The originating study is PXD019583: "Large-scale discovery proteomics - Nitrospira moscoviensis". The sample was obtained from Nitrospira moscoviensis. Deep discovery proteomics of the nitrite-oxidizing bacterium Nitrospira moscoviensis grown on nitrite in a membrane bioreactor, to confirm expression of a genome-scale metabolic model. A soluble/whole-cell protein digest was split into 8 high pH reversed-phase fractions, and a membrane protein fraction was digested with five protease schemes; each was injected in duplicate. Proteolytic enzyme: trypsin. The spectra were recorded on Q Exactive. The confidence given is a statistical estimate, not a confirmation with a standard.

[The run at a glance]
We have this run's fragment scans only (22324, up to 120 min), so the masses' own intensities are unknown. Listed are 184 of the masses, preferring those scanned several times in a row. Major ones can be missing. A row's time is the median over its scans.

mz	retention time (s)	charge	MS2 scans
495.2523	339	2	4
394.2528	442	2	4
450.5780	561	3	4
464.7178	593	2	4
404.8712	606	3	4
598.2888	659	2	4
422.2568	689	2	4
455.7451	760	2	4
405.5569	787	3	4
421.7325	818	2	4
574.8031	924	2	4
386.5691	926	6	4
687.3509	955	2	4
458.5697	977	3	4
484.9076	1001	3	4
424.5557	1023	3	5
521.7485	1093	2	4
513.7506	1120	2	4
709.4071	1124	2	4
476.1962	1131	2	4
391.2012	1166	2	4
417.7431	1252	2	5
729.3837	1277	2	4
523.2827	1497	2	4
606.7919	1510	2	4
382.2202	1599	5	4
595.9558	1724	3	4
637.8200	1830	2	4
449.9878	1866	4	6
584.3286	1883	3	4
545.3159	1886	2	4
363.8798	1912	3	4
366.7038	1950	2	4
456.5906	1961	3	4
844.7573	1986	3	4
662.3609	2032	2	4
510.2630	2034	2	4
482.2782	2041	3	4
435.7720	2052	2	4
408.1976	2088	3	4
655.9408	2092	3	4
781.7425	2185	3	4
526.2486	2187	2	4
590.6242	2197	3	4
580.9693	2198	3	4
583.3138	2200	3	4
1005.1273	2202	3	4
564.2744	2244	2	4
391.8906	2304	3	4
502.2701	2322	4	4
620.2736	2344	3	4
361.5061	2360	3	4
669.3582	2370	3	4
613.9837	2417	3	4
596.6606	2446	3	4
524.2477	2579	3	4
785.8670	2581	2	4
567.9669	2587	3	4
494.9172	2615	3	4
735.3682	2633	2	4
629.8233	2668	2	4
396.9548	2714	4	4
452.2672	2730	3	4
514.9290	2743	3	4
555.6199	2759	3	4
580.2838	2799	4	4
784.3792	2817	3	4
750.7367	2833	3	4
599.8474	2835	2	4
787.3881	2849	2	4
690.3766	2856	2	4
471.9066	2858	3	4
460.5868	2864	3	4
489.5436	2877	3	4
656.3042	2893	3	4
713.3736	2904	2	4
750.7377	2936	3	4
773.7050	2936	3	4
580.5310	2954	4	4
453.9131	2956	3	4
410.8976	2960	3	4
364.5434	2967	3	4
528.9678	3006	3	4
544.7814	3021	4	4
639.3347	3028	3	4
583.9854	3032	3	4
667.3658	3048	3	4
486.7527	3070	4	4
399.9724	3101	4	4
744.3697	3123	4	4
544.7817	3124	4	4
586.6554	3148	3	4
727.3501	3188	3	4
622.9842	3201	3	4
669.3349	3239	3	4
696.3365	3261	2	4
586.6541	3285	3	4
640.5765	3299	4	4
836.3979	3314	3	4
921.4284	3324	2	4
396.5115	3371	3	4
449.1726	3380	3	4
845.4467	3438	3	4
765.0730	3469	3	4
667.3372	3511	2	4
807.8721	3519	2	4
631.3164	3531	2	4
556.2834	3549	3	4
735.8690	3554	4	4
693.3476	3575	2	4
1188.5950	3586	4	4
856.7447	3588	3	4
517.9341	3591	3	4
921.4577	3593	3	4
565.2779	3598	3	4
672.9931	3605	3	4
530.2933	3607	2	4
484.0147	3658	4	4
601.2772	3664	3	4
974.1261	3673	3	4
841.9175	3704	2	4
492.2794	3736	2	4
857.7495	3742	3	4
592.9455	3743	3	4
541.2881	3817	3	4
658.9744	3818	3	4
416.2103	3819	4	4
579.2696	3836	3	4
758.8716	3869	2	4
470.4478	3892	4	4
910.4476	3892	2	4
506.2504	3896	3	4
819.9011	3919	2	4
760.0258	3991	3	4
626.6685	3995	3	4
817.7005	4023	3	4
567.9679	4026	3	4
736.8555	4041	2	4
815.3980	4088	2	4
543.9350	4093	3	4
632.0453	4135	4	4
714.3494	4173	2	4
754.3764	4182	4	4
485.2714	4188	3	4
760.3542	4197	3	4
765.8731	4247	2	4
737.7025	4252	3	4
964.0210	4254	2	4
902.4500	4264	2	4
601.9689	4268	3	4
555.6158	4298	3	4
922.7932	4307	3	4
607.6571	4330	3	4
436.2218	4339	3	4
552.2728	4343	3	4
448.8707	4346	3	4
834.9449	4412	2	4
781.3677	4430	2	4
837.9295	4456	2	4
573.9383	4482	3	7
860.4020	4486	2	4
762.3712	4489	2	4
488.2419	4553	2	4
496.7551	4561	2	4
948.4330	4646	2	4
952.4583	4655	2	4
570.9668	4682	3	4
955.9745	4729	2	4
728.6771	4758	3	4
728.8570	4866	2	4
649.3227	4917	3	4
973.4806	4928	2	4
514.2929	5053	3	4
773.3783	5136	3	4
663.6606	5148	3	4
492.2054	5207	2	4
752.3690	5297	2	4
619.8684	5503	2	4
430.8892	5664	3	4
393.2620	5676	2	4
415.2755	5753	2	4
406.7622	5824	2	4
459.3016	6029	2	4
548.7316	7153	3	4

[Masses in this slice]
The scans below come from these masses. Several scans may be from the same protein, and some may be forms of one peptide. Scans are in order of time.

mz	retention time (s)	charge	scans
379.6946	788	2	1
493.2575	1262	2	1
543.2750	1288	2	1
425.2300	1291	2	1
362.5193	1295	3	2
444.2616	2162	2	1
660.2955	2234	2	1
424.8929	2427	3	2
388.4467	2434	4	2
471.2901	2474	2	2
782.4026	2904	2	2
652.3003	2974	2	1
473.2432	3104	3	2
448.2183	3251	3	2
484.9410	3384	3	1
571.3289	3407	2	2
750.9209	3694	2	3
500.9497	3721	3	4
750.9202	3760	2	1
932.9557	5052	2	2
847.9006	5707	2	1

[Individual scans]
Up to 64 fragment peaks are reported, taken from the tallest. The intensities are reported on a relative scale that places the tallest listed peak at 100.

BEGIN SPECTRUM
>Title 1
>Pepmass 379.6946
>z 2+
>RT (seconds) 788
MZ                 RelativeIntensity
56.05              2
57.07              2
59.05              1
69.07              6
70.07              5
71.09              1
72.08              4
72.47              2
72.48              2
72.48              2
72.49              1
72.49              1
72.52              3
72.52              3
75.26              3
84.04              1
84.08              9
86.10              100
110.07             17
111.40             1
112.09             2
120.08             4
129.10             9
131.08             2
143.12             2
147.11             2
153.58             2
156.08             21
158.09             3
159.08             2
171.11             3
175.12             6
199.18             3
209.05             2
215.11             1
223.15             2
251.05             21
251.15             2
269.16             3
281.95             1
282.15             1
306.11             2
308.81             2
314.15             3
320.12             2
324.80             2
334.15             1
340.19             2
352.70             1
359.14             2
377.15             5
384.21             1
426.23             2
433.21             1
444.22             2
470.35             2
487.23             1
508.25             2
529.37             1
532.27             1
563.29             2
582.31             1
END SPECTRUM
First choice: IGTM[+15.9949]AIH 0.99
Source protein: EfeO-type cupredoxin-like domain-containing protein (NITMOv2_4116, A0A0K2GHR1)
Matched peaks:
imm. L/I 86.10
imm. H 110.07
int. GT-CO 131.08
a2 143.12
y1 156.08
int. GT 159.08
b2 171.11
y2-H2O 251.15
y2 269.16
int. GTM[+15.9949] 306.11
y6-H2O^2 314.15
int. TM[+15.9949]A 320.12
y3 340.19
int. GTM[+15.9949]A 377.15
b5-CH4SO 426.23
int. TM[+15.9949]AI 433.21
y4 487.23

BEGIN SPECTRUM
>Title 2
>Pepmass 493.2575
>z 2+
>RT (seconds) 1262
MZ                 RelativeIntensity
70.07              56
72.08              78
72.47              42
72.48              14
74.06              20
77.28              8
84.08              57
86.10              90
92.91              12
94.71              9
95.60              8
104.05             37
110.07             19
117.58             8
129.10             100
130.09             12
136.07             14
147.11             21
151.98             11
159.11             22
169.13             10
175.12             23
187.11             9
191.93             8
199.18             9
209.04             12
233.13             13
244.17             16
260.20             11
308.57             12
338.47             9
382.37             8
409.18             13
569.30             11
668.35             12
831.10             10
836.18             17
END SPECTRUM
First choice: VSMVGHDLK 0.95
Source protein: Putative peptidase (tldD, A0A0K2GAC9)
Matched peaks:
imm. V 72.08
imm. K-NH3 84.08
imm. L/I 86.10
imm. M 104.05
imm. H 110.07
y1-H2O 129.10
y1-NH3 130.09
y1 147.11
a2 159.11
b2 187.11
y2 260.20
y5 569.30

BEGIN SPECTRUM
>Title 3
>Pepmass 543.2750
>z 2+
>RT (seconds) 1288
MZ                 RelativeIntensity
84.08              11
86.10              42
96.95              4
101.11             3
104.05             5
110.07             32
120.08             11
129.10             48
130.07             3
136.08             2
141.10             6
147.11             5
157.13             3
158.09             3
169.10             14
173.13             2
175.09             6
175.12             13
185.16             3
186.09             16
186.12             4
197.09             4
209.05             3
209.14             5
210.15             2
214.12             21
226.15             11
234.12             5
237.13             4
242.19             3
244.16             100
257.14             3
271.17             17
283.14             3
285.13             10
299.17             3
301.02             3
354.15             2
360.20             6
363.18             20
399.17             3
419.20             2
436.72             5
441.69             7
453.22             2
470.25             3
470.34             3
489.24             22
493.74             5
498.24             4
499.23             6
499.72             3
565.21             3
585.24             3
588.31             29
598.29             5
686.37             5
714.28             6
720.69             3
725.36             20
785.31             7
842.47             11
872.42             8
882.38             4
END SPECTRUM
First choice: VNFHVENAR 0.99
Source protein: DNA-directed RNA polymerase subunit alpha (rpoA, A0A0K2G9L2)
Matched peaks:
imm. H 110.07
imm. F 120.08
y1-NH3 158.09
y1 175.12
a2 186.12
b2-NH3 197.09
b2 214.12
y3 360.20
y6^2 363.18
int. NFH 399.17
y7^2 436.72
a4 470.25
y4 489.24
y8^2 493.74
b4 498.24
y5 588.31
y6 725.36

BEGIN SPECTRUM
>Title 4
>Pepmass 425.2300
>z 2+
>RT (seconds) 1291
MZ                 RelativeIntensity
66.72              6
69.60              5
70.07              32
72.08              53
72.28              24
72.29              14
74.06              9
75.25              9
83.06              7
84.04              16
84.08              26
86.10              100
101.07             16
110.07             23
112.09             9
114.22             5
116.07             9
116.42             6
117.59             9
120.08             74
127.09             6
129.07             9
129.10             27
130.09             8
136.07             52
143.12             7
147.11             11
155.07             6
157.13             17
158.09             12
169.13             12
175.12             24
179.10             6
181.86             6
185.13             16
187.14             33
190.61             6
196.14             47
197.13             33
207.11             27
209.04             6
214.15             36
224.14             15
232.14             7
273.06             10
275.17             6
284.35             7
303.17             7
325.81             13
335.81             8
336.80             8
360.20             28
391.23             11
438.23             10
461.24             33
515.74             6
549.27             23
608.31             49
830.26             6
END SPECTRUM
First choice: QIFTGAGR 0.99
Source protein: Pup--protein ligase (NITMOv2_0805, A0A0K2G8H4)
Matched peaks:
imm. T 74.06
imm. Q-NH3 84.04
imm. L/I 86.10
a1 101.07
imm. R-NH3 112.09
imm. F 120.08
y1-NH3 158.09
y1 175.12
a2 214.15
b2-H2O 224.14
y2 232.14
y3 303.17
y4 360.20
y5 461.24
y6 608.31

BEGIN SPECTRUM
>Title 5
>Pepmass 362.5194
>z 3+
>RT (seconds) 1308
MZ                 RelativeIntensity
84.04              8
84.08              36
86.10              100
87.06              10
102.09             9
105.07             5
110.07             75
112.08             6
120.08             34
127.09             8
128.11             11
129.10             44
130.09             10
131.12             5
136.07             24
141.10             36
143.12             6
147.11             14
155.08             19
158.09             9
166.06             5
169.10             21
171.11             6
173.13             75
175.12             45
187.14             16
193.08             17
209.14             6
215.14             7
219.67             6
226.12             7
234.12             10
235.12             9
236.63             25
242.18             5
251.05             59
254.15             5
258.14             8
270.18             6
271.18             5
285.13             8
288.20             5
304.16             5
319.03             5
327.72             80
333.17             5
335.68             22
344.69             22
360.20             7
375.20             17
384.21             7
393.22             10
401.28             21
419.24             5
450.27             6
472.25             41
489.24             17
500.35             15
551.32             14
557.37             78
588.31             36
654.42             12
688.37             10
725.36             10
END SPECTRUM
Same neutral mass as scan 3, at another charge and at about the same time. Shared peaks include that scan's y1, y3, y4, y5 and y6.
First choice: VNFHVENAR 0.99
Source protein: DNA-directed RNA polymerase subunit alpha (rpoA, A0A0K2G9L2)
Matched peaks:
imm. E-H2O 84.04
imm. N 87.06
imm. H 110.07
imm. F 120.08
y1-NH3 158.09
y1 175.12
y3 360.20
y4 489.24
y5 588.31
y6 725.36
Further peaks fit a co-eluting peptide: APGVIIR, charge 2, m/z 363.24; its peaks: b2 169.10, b3 226.12, y2 288.20, y3 401.28, y4 500.35, y5 557.37, y6 654.42

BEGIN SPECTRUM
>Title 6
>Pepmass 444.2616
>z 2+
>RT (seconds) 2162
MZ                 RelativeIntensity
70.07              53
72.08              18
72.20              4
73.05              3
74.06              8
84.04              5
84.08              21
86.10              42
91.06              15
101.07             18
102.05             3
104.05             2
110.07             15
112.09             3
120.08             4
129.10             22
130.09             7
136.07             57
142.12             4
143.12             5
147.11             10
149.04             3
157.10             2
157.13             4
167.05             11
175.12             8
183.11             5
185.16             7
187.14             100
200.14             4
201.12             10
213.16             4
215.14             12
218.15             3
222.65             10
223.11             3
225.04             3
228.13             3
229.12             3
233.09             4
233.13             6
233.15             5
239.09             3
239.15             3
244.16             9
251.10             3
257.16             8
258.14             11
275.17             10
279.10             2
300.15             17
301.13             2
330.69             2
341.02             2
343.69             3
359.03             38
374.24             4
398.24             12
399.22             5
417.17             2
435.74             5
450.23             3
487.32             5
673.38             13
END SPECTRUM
First choice: TIADLVQK 0.99
Source protein: DNA-directed RNA polymerase subunit alpha (rpoA, A0A0K2G9L2)
Matched peaks:
imm. V 72.08
a1 74.06
imm. Q-NH3 84.04
imm. K-NH3 84.08
imm. L/I 86.10
imm. Q 101.07
y1-H2O 129.10
y1-NH3 130.09
y1 147.11
a2 187.14
b2 215.14
y4^2 244.16
y2-H2O 257.16
y2-NH3 258.14
y2 275.17
int. IAD 300.15
y3 374.24
int. ADLV 399.22
y4 487.32
y6 673.38

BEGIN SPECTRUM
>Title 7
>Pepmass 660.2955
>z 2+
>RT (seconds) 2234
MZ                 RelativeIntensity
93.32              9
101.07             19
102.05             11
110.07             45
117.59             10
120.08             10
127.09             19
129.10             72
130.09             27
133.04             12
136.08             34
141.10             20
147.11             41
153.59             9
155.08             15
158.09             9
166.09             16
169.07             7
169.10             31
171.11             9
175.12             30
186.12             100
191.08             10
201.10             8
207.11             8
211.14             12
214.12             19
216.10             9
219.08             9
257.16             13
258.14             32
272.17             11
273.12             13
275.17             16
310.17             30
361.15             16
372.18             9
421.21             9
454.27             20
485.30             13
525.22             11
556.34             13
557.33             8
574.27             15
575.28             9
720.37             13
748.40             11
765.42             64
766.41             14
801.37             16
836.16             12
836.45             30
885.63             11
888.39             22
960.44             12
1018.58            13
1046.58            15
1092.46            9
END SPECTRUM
First choice: NVM[+15.9949]ASFNTEYK 0.99
Source protein: Putative peptidase (tldD, A0A0K2GAC9)
Matched peaks:
imm. E 102.05
imm. F 120.08
y1-H2O 129.10
y1-NH3 130.09
imm. Y 136.08
y1 147.11
a2 186.12
b2 214.12
y2 310.17
b3 361.15
y3-H2O 421.21
y6 801.37
y7 888.39

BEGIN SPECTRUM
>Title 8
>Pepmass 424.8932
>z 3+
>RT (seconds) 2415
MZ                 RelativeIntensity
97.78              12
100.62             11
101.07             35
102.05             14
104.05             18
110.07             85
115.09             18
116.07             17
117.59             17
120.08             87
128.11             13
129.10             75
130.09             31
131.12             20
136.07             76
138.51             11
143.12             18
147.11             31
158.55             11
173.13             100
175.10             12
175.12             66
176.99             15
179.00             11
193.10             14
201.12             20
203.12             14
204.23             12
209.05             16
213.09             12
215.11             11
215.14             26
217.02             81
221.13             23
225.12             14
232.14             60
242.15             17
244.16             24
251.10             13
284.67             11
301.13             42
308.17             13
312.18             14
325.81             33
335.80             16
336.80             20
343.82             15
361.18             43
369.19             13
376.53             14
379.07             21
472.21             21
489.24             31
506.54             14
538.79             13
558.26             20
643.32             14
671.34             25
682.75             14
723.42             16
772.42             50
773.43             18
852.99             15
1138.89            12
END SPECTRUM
First choice: SLYHGLLQEGR 0.99
Source protein: Pup--protein ligase (NITMOv2_0805, A0A0K2G8H4)
Matched peaks:
imm. Q 101.07
imm. E 102.05
imm. H 110.07
imm. Y 136.07
a2 173.13
y1 175.12
b2 201.12
y2-NH3 215.11
y2 232.14
int. HGL 308.17
y3 361.18
y4-NH3 472.21
y4 489.24
b5 558.26
b6 671.34
y7 772.42

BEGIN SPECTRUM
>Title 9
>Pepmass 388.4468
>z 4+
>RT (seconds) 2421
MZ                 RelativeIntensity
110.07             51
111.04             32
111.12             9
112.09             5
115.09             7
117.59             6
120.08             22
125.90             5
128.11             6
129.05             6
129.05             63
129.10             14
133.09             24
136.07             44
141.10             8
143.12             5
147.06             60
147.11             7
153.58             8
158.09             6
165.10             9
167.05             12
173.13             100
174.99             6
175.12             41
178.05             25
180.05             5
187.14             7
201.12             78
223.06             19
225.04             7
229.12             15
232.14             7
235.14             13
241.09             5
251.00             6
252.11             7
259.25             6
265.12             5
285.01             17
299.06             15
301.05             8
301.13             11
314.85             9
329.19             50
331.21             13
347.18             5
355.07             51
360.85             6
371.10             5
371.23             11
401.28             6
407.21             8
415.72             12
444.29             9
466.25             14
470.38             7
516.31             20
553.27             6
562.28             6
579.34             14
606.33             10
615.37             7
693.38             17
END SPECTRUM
First choice: SLDLEYHNLHPGR 0.99
Source protein: Pup--protein ligase (NITMOv2_0805, A0A0K2G8H4)
Matched peaks:
imm. H 110.07
imm. R-NH3 112.09
imm. Y 136.07
y1-NH3 158.09
y3^2 165.10
a2 173.13
y1 175.12
b2 201.12
int. LD 229.12
y2 232.14
int. HN 252.11
int. YH 301.13
y3 329.19
y7-NH3^2 407.21
y7^2 415.72
y4 466.25
y9-NH3^2 553.27
y5 579.34
y6 693.38

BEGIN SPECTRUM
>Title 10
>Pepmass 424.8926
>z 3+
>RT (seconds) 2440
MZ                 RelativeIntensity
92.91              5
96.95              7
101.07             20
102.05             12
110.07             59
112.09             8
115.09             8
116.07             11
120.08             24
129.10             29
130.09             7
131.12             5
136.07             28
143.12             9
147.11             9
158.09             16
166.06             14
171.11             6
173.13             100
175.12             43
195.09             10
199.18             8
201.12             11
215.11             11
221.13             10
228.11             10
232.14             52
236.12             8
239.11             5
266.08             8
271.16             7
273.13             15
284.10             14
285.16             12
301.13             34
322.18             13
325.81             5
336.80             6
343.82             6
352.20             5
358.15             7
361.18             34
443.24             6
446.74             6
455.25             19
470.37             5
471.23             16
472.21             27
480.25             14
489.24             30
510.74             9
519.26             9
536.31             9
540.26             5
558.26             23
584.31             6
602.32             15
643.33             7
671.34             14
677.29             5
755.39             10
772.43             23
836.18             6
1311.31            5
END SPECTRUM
The same precursor as scan 8 and at about the same time. The peaks in common include scan 8's b2, b5, b6, y1, y2, y3, y4 and y7.
First choice: SLYHGLLQEGR 0.99
Source protein: Pup--protein ligase (NITMOv2_0805, A0A0K2G8H4)
Matched peaks:
imm. Q 101.07
imm. E 102.05
imm. H 110.07
imm. R-NH3 112.09
imm. Y 136.07
int. GL-CO 143.12
y1-NH3 158.09
int. GL 171.11
a2 173.13
y1 175.12
int. HG 195.09
b2 201.12
y2-NH3 215.11
y2 232.14
y4-H2O^2 236.12
int. YH-CO 273.13
int. YH 301.13
int. YHG 358.15
y3 361.18
y8-NH3^2 446.74
y8^2 455.25
y4-H2O 471.23
y4-NH3 472.21
y4 489.24
b5-H2O 540.26
b5 558.26
y5-H2O 584.31
y5 602.32
b6 671.34
y7-NH3 755.39
y7 772.43

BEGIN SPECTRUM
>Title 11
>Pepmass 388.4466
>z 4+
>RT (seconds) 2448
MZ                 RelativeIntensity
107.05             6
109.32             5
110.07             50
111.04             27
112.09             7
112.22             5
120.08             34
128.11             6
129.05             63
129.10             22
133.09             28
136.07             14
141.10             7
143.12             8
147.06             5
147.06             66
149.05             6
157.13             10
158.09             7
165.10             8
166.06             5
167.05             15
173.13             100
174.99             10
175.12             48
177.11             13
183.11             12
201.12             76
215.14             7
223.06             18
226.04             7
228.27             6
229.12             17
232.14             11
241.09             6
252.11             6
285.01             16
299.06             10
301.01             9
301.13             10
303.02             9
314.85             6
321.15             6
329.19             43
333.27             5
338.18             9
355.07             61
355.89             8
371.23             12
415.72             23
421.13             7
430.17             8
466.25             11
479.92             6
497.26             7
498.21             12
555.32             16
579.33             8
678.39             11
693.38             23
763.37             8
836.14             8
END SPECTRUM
The same precursor as scan 9 and at about the same time. The peaks in common include that scan's y1, y2, y3, y3^2, y4, y5, y6 and y7^2.
First choice: SLDLEYHNLHPGR 0.99
Source protein: Pup--protein ligase (NITMOv2_0805, A0A0K2G8H4)
Matched peaks:
imm. H 110.07
imm. R-NH3 112.09
imm. Y 136.07
y1-NH3 158.09
y3^2 165.10
a2 173.13
y1 175.12
b2-H2O 183.11
b2 201.12
int. LD 229.12
y2 232.14
int. HN 252.11
int. YH 301.13
y3 329.19
y7^2 415.72
int. EYH 430.17
y4 466.25
y8^2 497.26
y5 579.33
y6 693.38

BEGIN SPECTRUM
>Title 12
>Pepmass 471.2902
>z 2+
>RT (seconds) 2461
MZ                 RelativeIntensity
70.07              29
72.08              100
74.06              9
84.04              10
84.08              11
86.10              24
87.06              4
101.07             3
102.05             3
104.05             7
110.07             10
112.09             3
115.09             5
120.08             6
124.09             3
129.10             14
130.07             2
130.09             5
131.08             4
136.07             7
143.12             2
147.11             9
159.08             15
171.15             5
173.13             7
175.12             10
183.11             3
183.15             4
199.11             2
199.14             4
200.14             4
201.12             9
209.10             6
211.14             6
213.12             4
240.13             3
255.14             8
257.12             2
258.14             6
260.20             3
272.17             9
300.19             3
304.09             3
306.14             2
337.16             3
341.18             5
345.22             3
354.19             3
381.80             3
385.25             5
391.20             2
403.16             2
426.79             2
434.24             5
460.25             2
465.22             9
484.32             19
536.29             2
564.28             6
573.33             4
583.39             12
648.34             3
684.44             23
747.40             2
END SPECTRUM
First choice: TGVTVVIPR 0.99
Source protein: Peptidase S58 (dmpA, A0A0K2G6X3)
Matched peaks:
imm. P 70.07
imm. V 72.08
a1 74.06
imm. L/I 86.10
imm. R-NH3 112.09
a2 131.08
b2 159.08
int. VV-CO 171.15
int. VT-CO 173.13
y1 175.12
int. VT-H2O 183.11
int. IP-CO 183.15
int. VV 199.14
int. VT 201.12
int. IP 211.14
b3-H2O 240.13
y2-NH3 255.14
b3 258.14
y2 272.17
int. VTV 300.19
b4-H2O 341.18
y3 385.25
y4 484.32
y5 583.39
y6 684.44
Further peaks fit a co-eluting peptide: HAGAQVVVVDMGVK, charge 3, m/z 470.59; its peaks: y1 147.11, b2 209.10, b4 337.16, y4 434.24, b5 465.22, b6 564.28, y6 648.34, y7 747.40

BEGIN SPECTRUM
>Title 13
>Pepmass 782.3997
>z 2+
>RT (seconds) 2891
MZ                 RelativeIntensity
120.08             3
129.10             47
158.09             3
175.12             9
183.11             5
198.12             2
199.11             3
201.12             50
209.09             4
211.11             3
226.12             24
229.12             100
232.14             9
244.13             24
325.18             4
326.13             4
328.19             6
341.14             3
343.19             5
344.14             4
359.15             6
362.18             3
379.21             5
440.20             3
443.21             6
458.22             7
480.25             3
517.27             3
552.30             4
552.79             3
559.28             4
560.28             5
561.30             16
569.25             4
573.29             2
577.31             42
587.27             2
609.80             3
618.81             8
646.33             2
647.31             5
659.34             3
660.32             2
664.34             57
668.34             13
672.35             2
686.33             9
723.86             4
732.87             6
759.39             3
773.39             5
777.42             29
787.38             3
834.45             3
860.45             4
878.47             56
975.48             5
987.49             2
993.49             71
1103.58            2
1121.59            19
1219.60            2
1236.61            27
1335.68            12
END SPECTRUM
First choice: VEVDKDTLSPTFGR 0.99
Source protein: DNA-directed RNA polymerase subunit alpha (rpoA, A0A0K2G9L2)
Matched peaks:
imm. F 120.08
y1-NH3 158.09
y1 175.12
int. PT 199.11
a2 201.12
b2-H2O 211.11
b2 229.12
y2 232.14
int. DK 244.13
int. EVD-H2O 326.13
b3 328.19
int. VDK 343.19
int. EVD 344.14
int. DKD 359.15
y3-NH3 362.18
y3 379.21
b4 443.21
y4 480.25
y10-H2O^2 552.30
y10-NH3^2 552.79
y5-NH3 560.28
y10^2 561.30
y5 577.31
y11-H2O^2 609.80
y11^2 618.81
y6-H2O 646.33
y6-NH3 647.31
y12-H2O^2 659.34
y6 664.34
y12^2 668.34
b6 686.33
y13-H2O^2 723.86
y13^2 732.87
parent-H2O^2 773.39
y7 777.42
b7 787.38
y8-H2O 860.45
y8 878.47
y9-H2O 975.48
b9 987.49
y9 993.49
y10-H2O 1103.58
y10 1121.59
y11-NH3 1219.60
y11 1236.61
y12 1335.68

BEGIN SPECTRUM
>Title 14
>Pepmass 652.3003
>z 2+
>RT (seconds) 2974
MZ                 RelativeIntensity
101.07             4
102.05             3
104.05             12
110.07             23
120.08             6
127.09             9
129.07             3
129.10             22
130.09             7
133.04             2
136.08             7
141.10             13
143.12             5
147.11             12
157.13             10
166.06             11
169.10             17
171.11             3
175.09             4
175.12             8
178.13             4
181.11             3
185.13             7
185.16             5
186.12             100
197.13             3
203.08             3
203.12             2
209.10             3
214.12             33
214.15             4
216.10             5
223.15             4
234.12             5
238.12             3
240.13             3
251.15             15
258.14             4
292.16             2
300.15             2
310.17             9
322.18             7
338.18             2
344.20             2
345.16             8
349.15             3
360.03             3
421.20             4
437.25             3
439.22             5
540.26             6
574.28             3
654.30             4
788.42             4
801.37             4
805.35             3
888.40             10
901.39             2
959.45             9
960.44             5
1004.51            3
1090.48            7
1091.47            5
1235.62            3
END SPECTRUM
Compared with scan 7, this peptide measures about 15.99 Da lighter. Shared peaks include scan 7's b2, y1, y2, y6 and y7. Shifted by that mass: that scan's b3 to 345.16.
First choice: NVMASFNTEYK 0.99
Source protein: Putative peptidase (tldD, A0A0K2GAC9)
Matched peaks:
imm. E 102.05
imm. M 104.05
imm. F 120.08
y1-H2O 129.10
y1-NH3 130.09
imm. Y 136.08
y1 147.11
int. MA-CO 175.09
a2 186.12
int. MA 203.08
b2 214.12
int. NT 216.10
y2-H2O 292.16
y2 310.17
b3 345.16
int. SFN 349.15
y3-H2O 421.20
y3 439.22
y4 540.26
y5 654.30
y6 801.37
y7 888.40
y8 959.45
y9 1090.48

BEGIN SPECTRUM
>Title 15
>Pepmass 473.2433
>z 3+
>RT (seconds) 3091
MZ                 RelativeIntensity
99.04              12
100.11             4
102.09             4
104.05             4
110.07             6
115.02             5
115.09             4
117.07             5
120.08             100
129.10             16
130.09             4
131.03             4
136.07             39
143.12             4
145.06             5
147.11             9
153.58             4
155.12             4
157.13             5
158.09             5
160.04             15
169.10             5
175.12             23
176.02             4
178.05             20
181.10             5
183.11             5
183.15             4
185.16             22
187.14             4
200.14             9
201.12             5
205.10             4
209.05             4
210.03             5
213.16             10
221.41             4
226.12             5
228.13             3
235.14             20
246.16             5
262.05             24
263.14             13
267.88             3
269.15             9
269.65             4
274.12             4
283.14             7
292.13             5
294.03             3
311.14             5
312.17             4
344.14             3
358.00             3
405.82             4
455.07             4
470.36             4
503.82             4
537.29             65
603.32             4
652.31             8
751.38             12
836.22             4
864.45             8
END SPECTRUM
First choice: SGFYVIVDPQHR 0.99
Source protein: Uncharacterized protein (NITMOv2_3123, A0A0K2GFZ0)
Matched peaks:
imm. H 110.07
a2 117.07
imm. F 120.08
imm. Y 136.07
b2 145.06
y1-NH3 158.09
y1 175.12
int. VI-CO 185.16
int. GF 205.10
int. VI 213.16
int. PQ 226.12
int. YV-CO 235.14
int. YV 263.14
y4^2 269.15
b3-H2O 274.12
int. FY-CO 283.14
b3 292.13
int. FY 311.14
y2 312.17
y4 537.29
y5 652.31
y6 751.38
y7 864.45

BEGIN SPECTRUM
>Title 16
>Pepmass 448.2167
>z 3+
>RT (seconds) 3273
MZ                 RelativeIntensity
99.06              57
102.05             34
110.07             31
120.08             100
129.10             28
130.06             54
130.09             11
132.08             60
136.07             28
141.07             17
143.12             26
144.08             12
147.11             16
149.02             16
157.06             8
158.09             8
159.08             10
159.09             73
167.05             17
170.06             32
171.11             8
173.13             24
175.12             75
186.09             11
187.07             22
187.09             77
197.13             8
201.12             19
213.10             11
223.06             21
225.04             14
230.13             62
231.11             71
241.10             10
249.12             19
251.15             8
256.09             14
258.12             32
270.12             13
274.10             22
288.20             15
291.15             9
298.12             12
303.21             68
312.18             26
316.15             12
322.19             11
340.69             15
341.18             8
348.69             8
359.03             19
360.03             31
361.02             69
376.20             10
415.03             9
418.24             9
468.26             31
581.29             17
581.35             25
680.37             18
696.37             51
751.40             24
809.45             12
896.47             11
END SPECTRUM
First choice: EFEWAVYDKR 0.99
Source protein: NADH-quinone oxidoreductase subunit I (nuoI, A0A0K2G8Q5)
Matched peaks:
a1 102.05
imm. F 120.08
imm. Y 136.07
y1-NH3 158.09
imm. W 159.09
y1 175.12
a2 249.12
y4^2 291.15
y2 303.21
y5^2 340.69
y6^2 376.20
y3 418.24
y4 581.29
y5 680.37
y6 751.40

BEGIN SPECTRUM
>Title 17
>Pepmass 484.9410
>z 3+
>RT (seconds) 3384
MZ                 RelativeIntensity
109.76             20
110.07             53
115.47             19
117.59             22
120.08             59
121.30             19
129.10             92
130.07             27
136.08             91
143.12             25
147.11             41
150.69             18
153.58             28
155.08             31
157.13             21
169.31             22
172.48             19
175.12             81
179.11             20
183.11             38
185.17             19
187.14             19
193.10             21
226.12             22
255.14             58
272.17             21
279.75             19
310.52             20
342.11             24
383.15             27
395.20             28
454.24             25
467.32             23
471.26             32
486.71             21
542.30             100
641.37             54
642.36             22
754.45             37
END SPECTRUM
First choice: VGNIDTVIVAQAPR 0.90
Source protein: 2-C-methyl-D-erythritol 2,4-cyclodiphosphate synthase (ispF, A0A0K2GFY9)
Matched peaks:
a2 129.10
y1 175.12
y2-NH3 255.14
y2 272.17
y4-NH3 454.24
y4 471.26
y5 542.30
y6 641.37
y7 754.45

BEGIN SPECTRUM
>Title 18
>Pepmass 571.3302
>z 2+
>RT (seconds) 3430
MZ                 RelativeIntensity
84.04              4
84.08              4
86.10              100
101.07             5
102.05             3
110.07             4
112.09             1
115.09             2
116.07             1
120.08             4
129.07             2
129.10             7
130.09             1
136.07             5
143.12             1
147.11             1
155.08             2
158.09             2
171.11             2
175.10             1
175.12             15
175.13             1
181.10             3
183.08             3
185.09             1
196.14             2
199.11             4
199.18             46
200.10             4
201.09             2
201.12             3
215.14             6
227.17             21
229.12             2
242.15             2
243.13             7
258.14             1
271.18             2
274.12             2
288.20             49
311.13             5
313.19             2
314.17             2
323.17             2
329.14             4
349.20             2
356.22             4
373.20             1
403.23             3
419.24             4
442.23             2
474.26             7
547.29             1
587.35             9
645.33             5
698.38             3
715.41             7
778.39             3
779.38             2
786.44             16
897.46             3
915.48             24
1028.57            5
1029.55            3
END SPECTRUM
First choice: ILEAQLADIR 0.99
Source protein: 2-amino-3-ketobutyrate coenzyme A ligase (kbl, A0A0K2GJ14)
Matched peaks:
imm. E-H2O 84.04
imm. L/I 86.10
imm. Q 101.07
imm. E 102.05
imm. R-NH3 112.09
y1-NH3 158.09
y1 175.12
int. EA-H2O 183.08
a2 199.18
int. AQ 200.10
int. EA 201.09
int. DI-CO 201.12
int. LE-CO 215.14
b2 227.17
int. DI 229.12
int. QL 242.15
int. LE 243.13
y2-NH3 271.18
y2 288.20
int. EAQ-H2O 311.13
int. AQL 313.19
int. LEA 314.17
int. EAQ 329.14
y6-H2O^2 349.20
b3 356.22
y3 403.23
int. LEAQ 442.23
y4 474.26
y5 587.35
y6-NH3 698.38
y6 715.41
y7 786.44
y8 915.48
y9 1028.57

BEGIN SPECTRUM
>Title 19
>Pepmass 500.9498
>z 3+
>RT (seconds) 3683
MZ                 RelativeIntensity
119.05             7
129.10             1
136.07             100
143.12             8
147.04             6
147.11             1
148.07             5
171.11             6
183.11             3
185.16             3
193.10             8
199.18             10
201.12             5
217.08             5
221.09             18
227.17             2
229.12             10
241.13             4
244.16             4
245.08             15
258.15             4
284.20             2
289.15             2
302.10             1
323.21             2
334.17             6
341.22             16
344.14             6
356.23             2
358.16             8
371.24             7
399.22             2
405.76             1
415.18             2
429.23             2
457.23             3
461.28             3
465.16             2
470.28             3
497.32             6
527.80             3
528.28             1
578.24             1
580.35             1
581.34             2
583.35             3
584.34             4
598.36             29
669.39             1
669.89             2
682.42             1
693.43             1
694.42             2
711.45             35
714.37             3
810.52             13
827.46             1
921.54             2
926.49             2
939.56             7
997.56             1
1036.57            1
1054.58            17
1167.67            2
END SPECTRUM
First choice: YGLIDEVITRPPK 0.99
Source protein: ATP-dependent Clp protease proteolytic subunit (clpP, A0A0K2G6Z7)
Matched peaks:
y1-H2O 129.10
imm. Y 136.07
y1 147.11
y3^2 171.11
a2 193.10
int. LI-CO 199.18
int. ID-CO 201.12
int. DE-CO 217.08
b2 221.09
int. LI 227.17
int. ID 229.12
y2 244.16
int. DE 245.08
int. TR 258.15
int. GLI 284.20
y3-H2O 323.21
b3 334.17
y3 341.22
int. DEV 344.14
y6^2 356.23
int. IDE 358.16
int. ITR 371.24
int. GLID 399.22
y7^2 405.76
int. IDEV 457.23
y8-H2O^2 461.28
y8^2 470.28
y4 497.32
y9^2 527.80
y5-H2O 580.35
y5-NH3 581.34
y10^2 584.34
y5 598.36
y12^2 669.39
y12^2 M+1 669.89
y6-H2O 693.43
y6-NH3 694.42
y6 711.45
y7 810.52
y8-H2O 921.54
y8 939.56
y9-H2O 1036.57
y9 1054.58
y10 1167.67

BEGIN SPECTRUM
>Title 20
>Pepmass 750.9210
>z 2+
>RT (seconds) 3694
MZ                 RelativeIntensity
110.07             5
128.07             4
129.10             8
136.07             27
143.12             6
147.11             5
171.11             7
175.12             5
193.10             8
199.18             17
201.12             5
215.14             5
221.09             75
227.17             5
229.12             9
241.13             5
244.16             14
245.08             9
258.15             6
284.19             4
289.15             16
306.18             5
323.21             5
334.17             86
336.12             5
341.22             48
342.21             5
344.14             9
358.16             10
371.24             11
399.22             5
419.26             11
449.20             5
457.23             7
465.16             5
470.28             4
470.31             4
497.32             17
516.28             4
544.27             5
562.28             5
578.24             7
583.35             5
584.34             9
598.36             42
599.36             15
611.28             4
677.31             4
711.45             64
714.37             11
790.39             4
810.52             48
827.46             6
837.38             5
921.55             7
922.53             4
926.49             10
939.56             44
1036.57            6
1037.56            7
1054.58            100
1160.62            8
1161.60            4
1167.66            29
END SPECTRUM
Same neutral mass as scan 19, at another charge and at about the same time. The peaks in common include scan 19's y4, y5, y6, y7, y8, y9, y10 and y10^2.
First choice: YGLIDEVITRPPK 0.99
Source protein: ATP-dependent Clp protease proteolytic subunit (clpP, A0A0K2G6Z7)
Matched peaks:
y1-H2O 129.10
imm. Y 136.07
int. GL-CO 143.12
y1 147.11
int. GL 171.11
a2 193.10
int. LI-CO 199.18
int. ID-CO 201.12
int. IT 215.14
b2 221.09
int. LI 227.17
int. ID 229.12
y2 244.16
int. DE 245.08
int. TR 258.15
int. GLI 284.19
a3 306.18
y3-H2O 323.21
b3 334.17
y3 341.22
int. DEV 344.14
int. IDE 358.16
int. ITR 371.24
int. GLID 399.22
int. IDEV 457.23
int. VITR 470.31
y4 497.32
b5-H2O 544.27
b5 562.28
y10^2 584.34
y5 598.36
y6 711.45
b7 790.39
y7 810.52
y8-H2O 921.55
y8-NH3 922.53
y8 939.56
y9-H2O 1036.57
y9-NH3 1037.56
y9 1054.58
b10 1160.62
y10 1167.66

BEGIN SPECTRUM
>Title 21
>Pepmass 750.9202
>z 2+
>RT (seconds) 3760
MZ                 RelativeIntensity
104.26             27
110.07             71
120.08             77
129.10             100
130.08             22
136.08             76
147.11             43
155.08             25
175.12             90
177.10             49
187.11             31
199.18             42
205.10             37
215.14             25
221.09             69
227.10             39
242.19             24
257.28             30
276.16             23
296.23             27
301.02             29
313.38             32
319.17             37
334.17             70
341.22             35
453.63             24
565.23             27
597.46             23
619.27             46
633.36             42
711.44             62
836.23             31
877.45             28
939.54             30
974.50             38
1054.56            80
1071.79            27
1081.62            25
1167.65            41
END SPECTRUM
The same precursor as scan 20. Recurring here: that scan's b2, b3, y1, y3 and y6.
First choice: YGLIDEVITRPPK 0.90
Source protein: ATP-dependent Clp protease proteolytic subunit (clpP, A0A0K2G6Z7)
Matched peaks:
y1-H2O 129.10
y1-NH3 130.08
imm. Y 136.08
y1 147.11
b2 221.09
b3 334.17
y3 341.22
y6 711.44

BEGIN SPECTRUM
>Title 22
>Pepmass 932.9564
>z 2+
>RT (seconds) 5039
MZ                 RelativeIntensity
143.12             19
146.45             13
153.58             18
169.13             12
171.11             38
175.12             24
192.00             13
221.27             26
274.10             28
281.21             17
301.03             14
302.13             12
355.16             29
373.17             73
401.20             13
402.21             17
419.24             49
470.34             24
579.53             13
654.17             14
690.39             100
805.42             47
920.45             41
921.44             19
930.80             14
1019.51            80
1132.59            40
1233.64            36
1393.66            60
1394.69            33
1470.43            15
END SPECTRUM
First choice: VASDVC[+57.0215]TIVDDGTLPFR 0.99
Source protein: Putative peptidase (tldD, A0A0K2GAC9)
Matched peaks:
a2 143.12
b2 171.11
y1 175.12
int. ASD 274.10
int. SDV 302.13
b4-H2O 355.16
b4 373.17
y3-NH3 402.21
y3 419.24
y6 690.39
y7 805.42
y8 920.45
y9 1019.51
y10 1132.59
y11 1233.64
y12 1393.66

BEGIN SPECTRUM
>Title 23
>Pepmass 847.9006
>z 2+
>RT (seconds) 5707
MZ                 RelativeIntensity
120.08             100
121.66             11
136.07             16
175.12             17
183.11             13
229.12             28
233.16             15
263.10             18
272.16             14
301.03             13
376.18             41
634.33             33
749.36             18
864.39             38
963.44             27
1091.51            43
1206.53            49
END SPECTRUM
First choice: IDFLDGAVDDVSC[+57.0215]LR 0.99
Source protein: EfeO-type cupredoxin-like domain-containing protein (NITMOv2_4116, A0A0K2GHR1)
Matched peaks:
imm. F 120.08
y1 175.12
b2 229.12
int. DF 263.10
b3 376.18
y5 634.33
y6 749.36
y7 864.39
y8 963.44
y10 1091.51
y11 1206.53

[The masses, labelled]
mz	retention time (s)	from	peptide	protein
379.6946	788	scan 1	IGTM[+15.9949]AIH	EfeO-type cupredoxin-like domain-containing protein (A0A0K2GHR1)
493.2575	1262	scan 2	VSMVGHDLK	tldD
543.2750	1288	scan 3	VNFHVENAR	rpoA
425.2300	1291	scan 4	QIFTGAGR	Pup--protein ligase (A0A0K2G8H4)
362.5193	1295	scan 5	VNFHVENAR	rpoA
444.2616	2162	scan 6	TIADLVQK	rpoA
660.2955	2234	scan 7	NVM[+15.9949]ASFNTEYK	tldD
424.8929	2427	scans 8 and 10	SLYHGLLQEGR	Pup--protein ligase (A0A0K2G8H4)
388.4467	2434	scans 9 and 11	SLDLEYHNLHPGR	Pup--protein ligase (A0A0K2G8H4)
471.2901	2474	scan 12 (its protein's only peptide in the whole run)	TGVTVVIPR	dmpA (rests on one peptide)
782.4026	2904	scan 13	VEVDKDTLSPTFGR	rpoA
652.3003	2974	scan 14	NVMASFNTEYK	tldD
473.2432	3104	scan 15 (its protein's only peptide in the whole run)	SGFYVIVDPQHR	Uncharacterized protein (A0A0K2GFZ0) (rests on one peptide)
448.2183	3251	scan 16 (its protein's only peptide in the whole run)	EFEWAVYDKR	nuoI (rests on one peptide)
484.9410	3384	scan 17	VGNIDTVIVAQAPR	ispF
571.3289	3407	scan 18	ILEAQLADIR	kbl
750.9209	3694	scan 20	YGLIDEVITRPPK	clpP
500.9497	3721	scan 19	YGLIDEVITRPPK	clpP
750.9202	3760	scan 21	YGLIDEVITRPPK	clpP
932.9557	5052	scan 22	VASDVC[+57.0215]TIVDDGTLPFR	tldD
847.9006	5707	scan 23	IDFLDGAVDDVSC[+57.0215]LR	EfeO-type cupredoxin-like domain-containing protein (A0A0K2GHR1)

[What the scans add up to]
- Scans 1 and 23: 2 peptides of EfeO-type cupredoxin-like domain-containing protein (NITMOv2_4116, A0A0K2GHR1). These scans cover residues 64-78 and 132-138 of its 138 residues.
- Scans 2, 7, 14 and 22: 3 peptides of Putative peptidase (tldD, A0A0K2GAC9). These scans cover residues 170-180, 301-317 and 450-458 of its 494 residues.
- Scans 3, 5, 6 and 13: 3 peptides of DNA-directed RNA polymerase subunit alpha (rpoA, A0A0K2G9L2). These scans cover residues 14-27, 181-189 and 279-286 of its 332 residues.
- Scans 4, 8, 9, 10 and 11: 3 peptides of Pup--protein ligase (NITMOv2_0805, A0A0K2G8H4). These scans cover residues 161-168 and 385-408 of its 498 residues.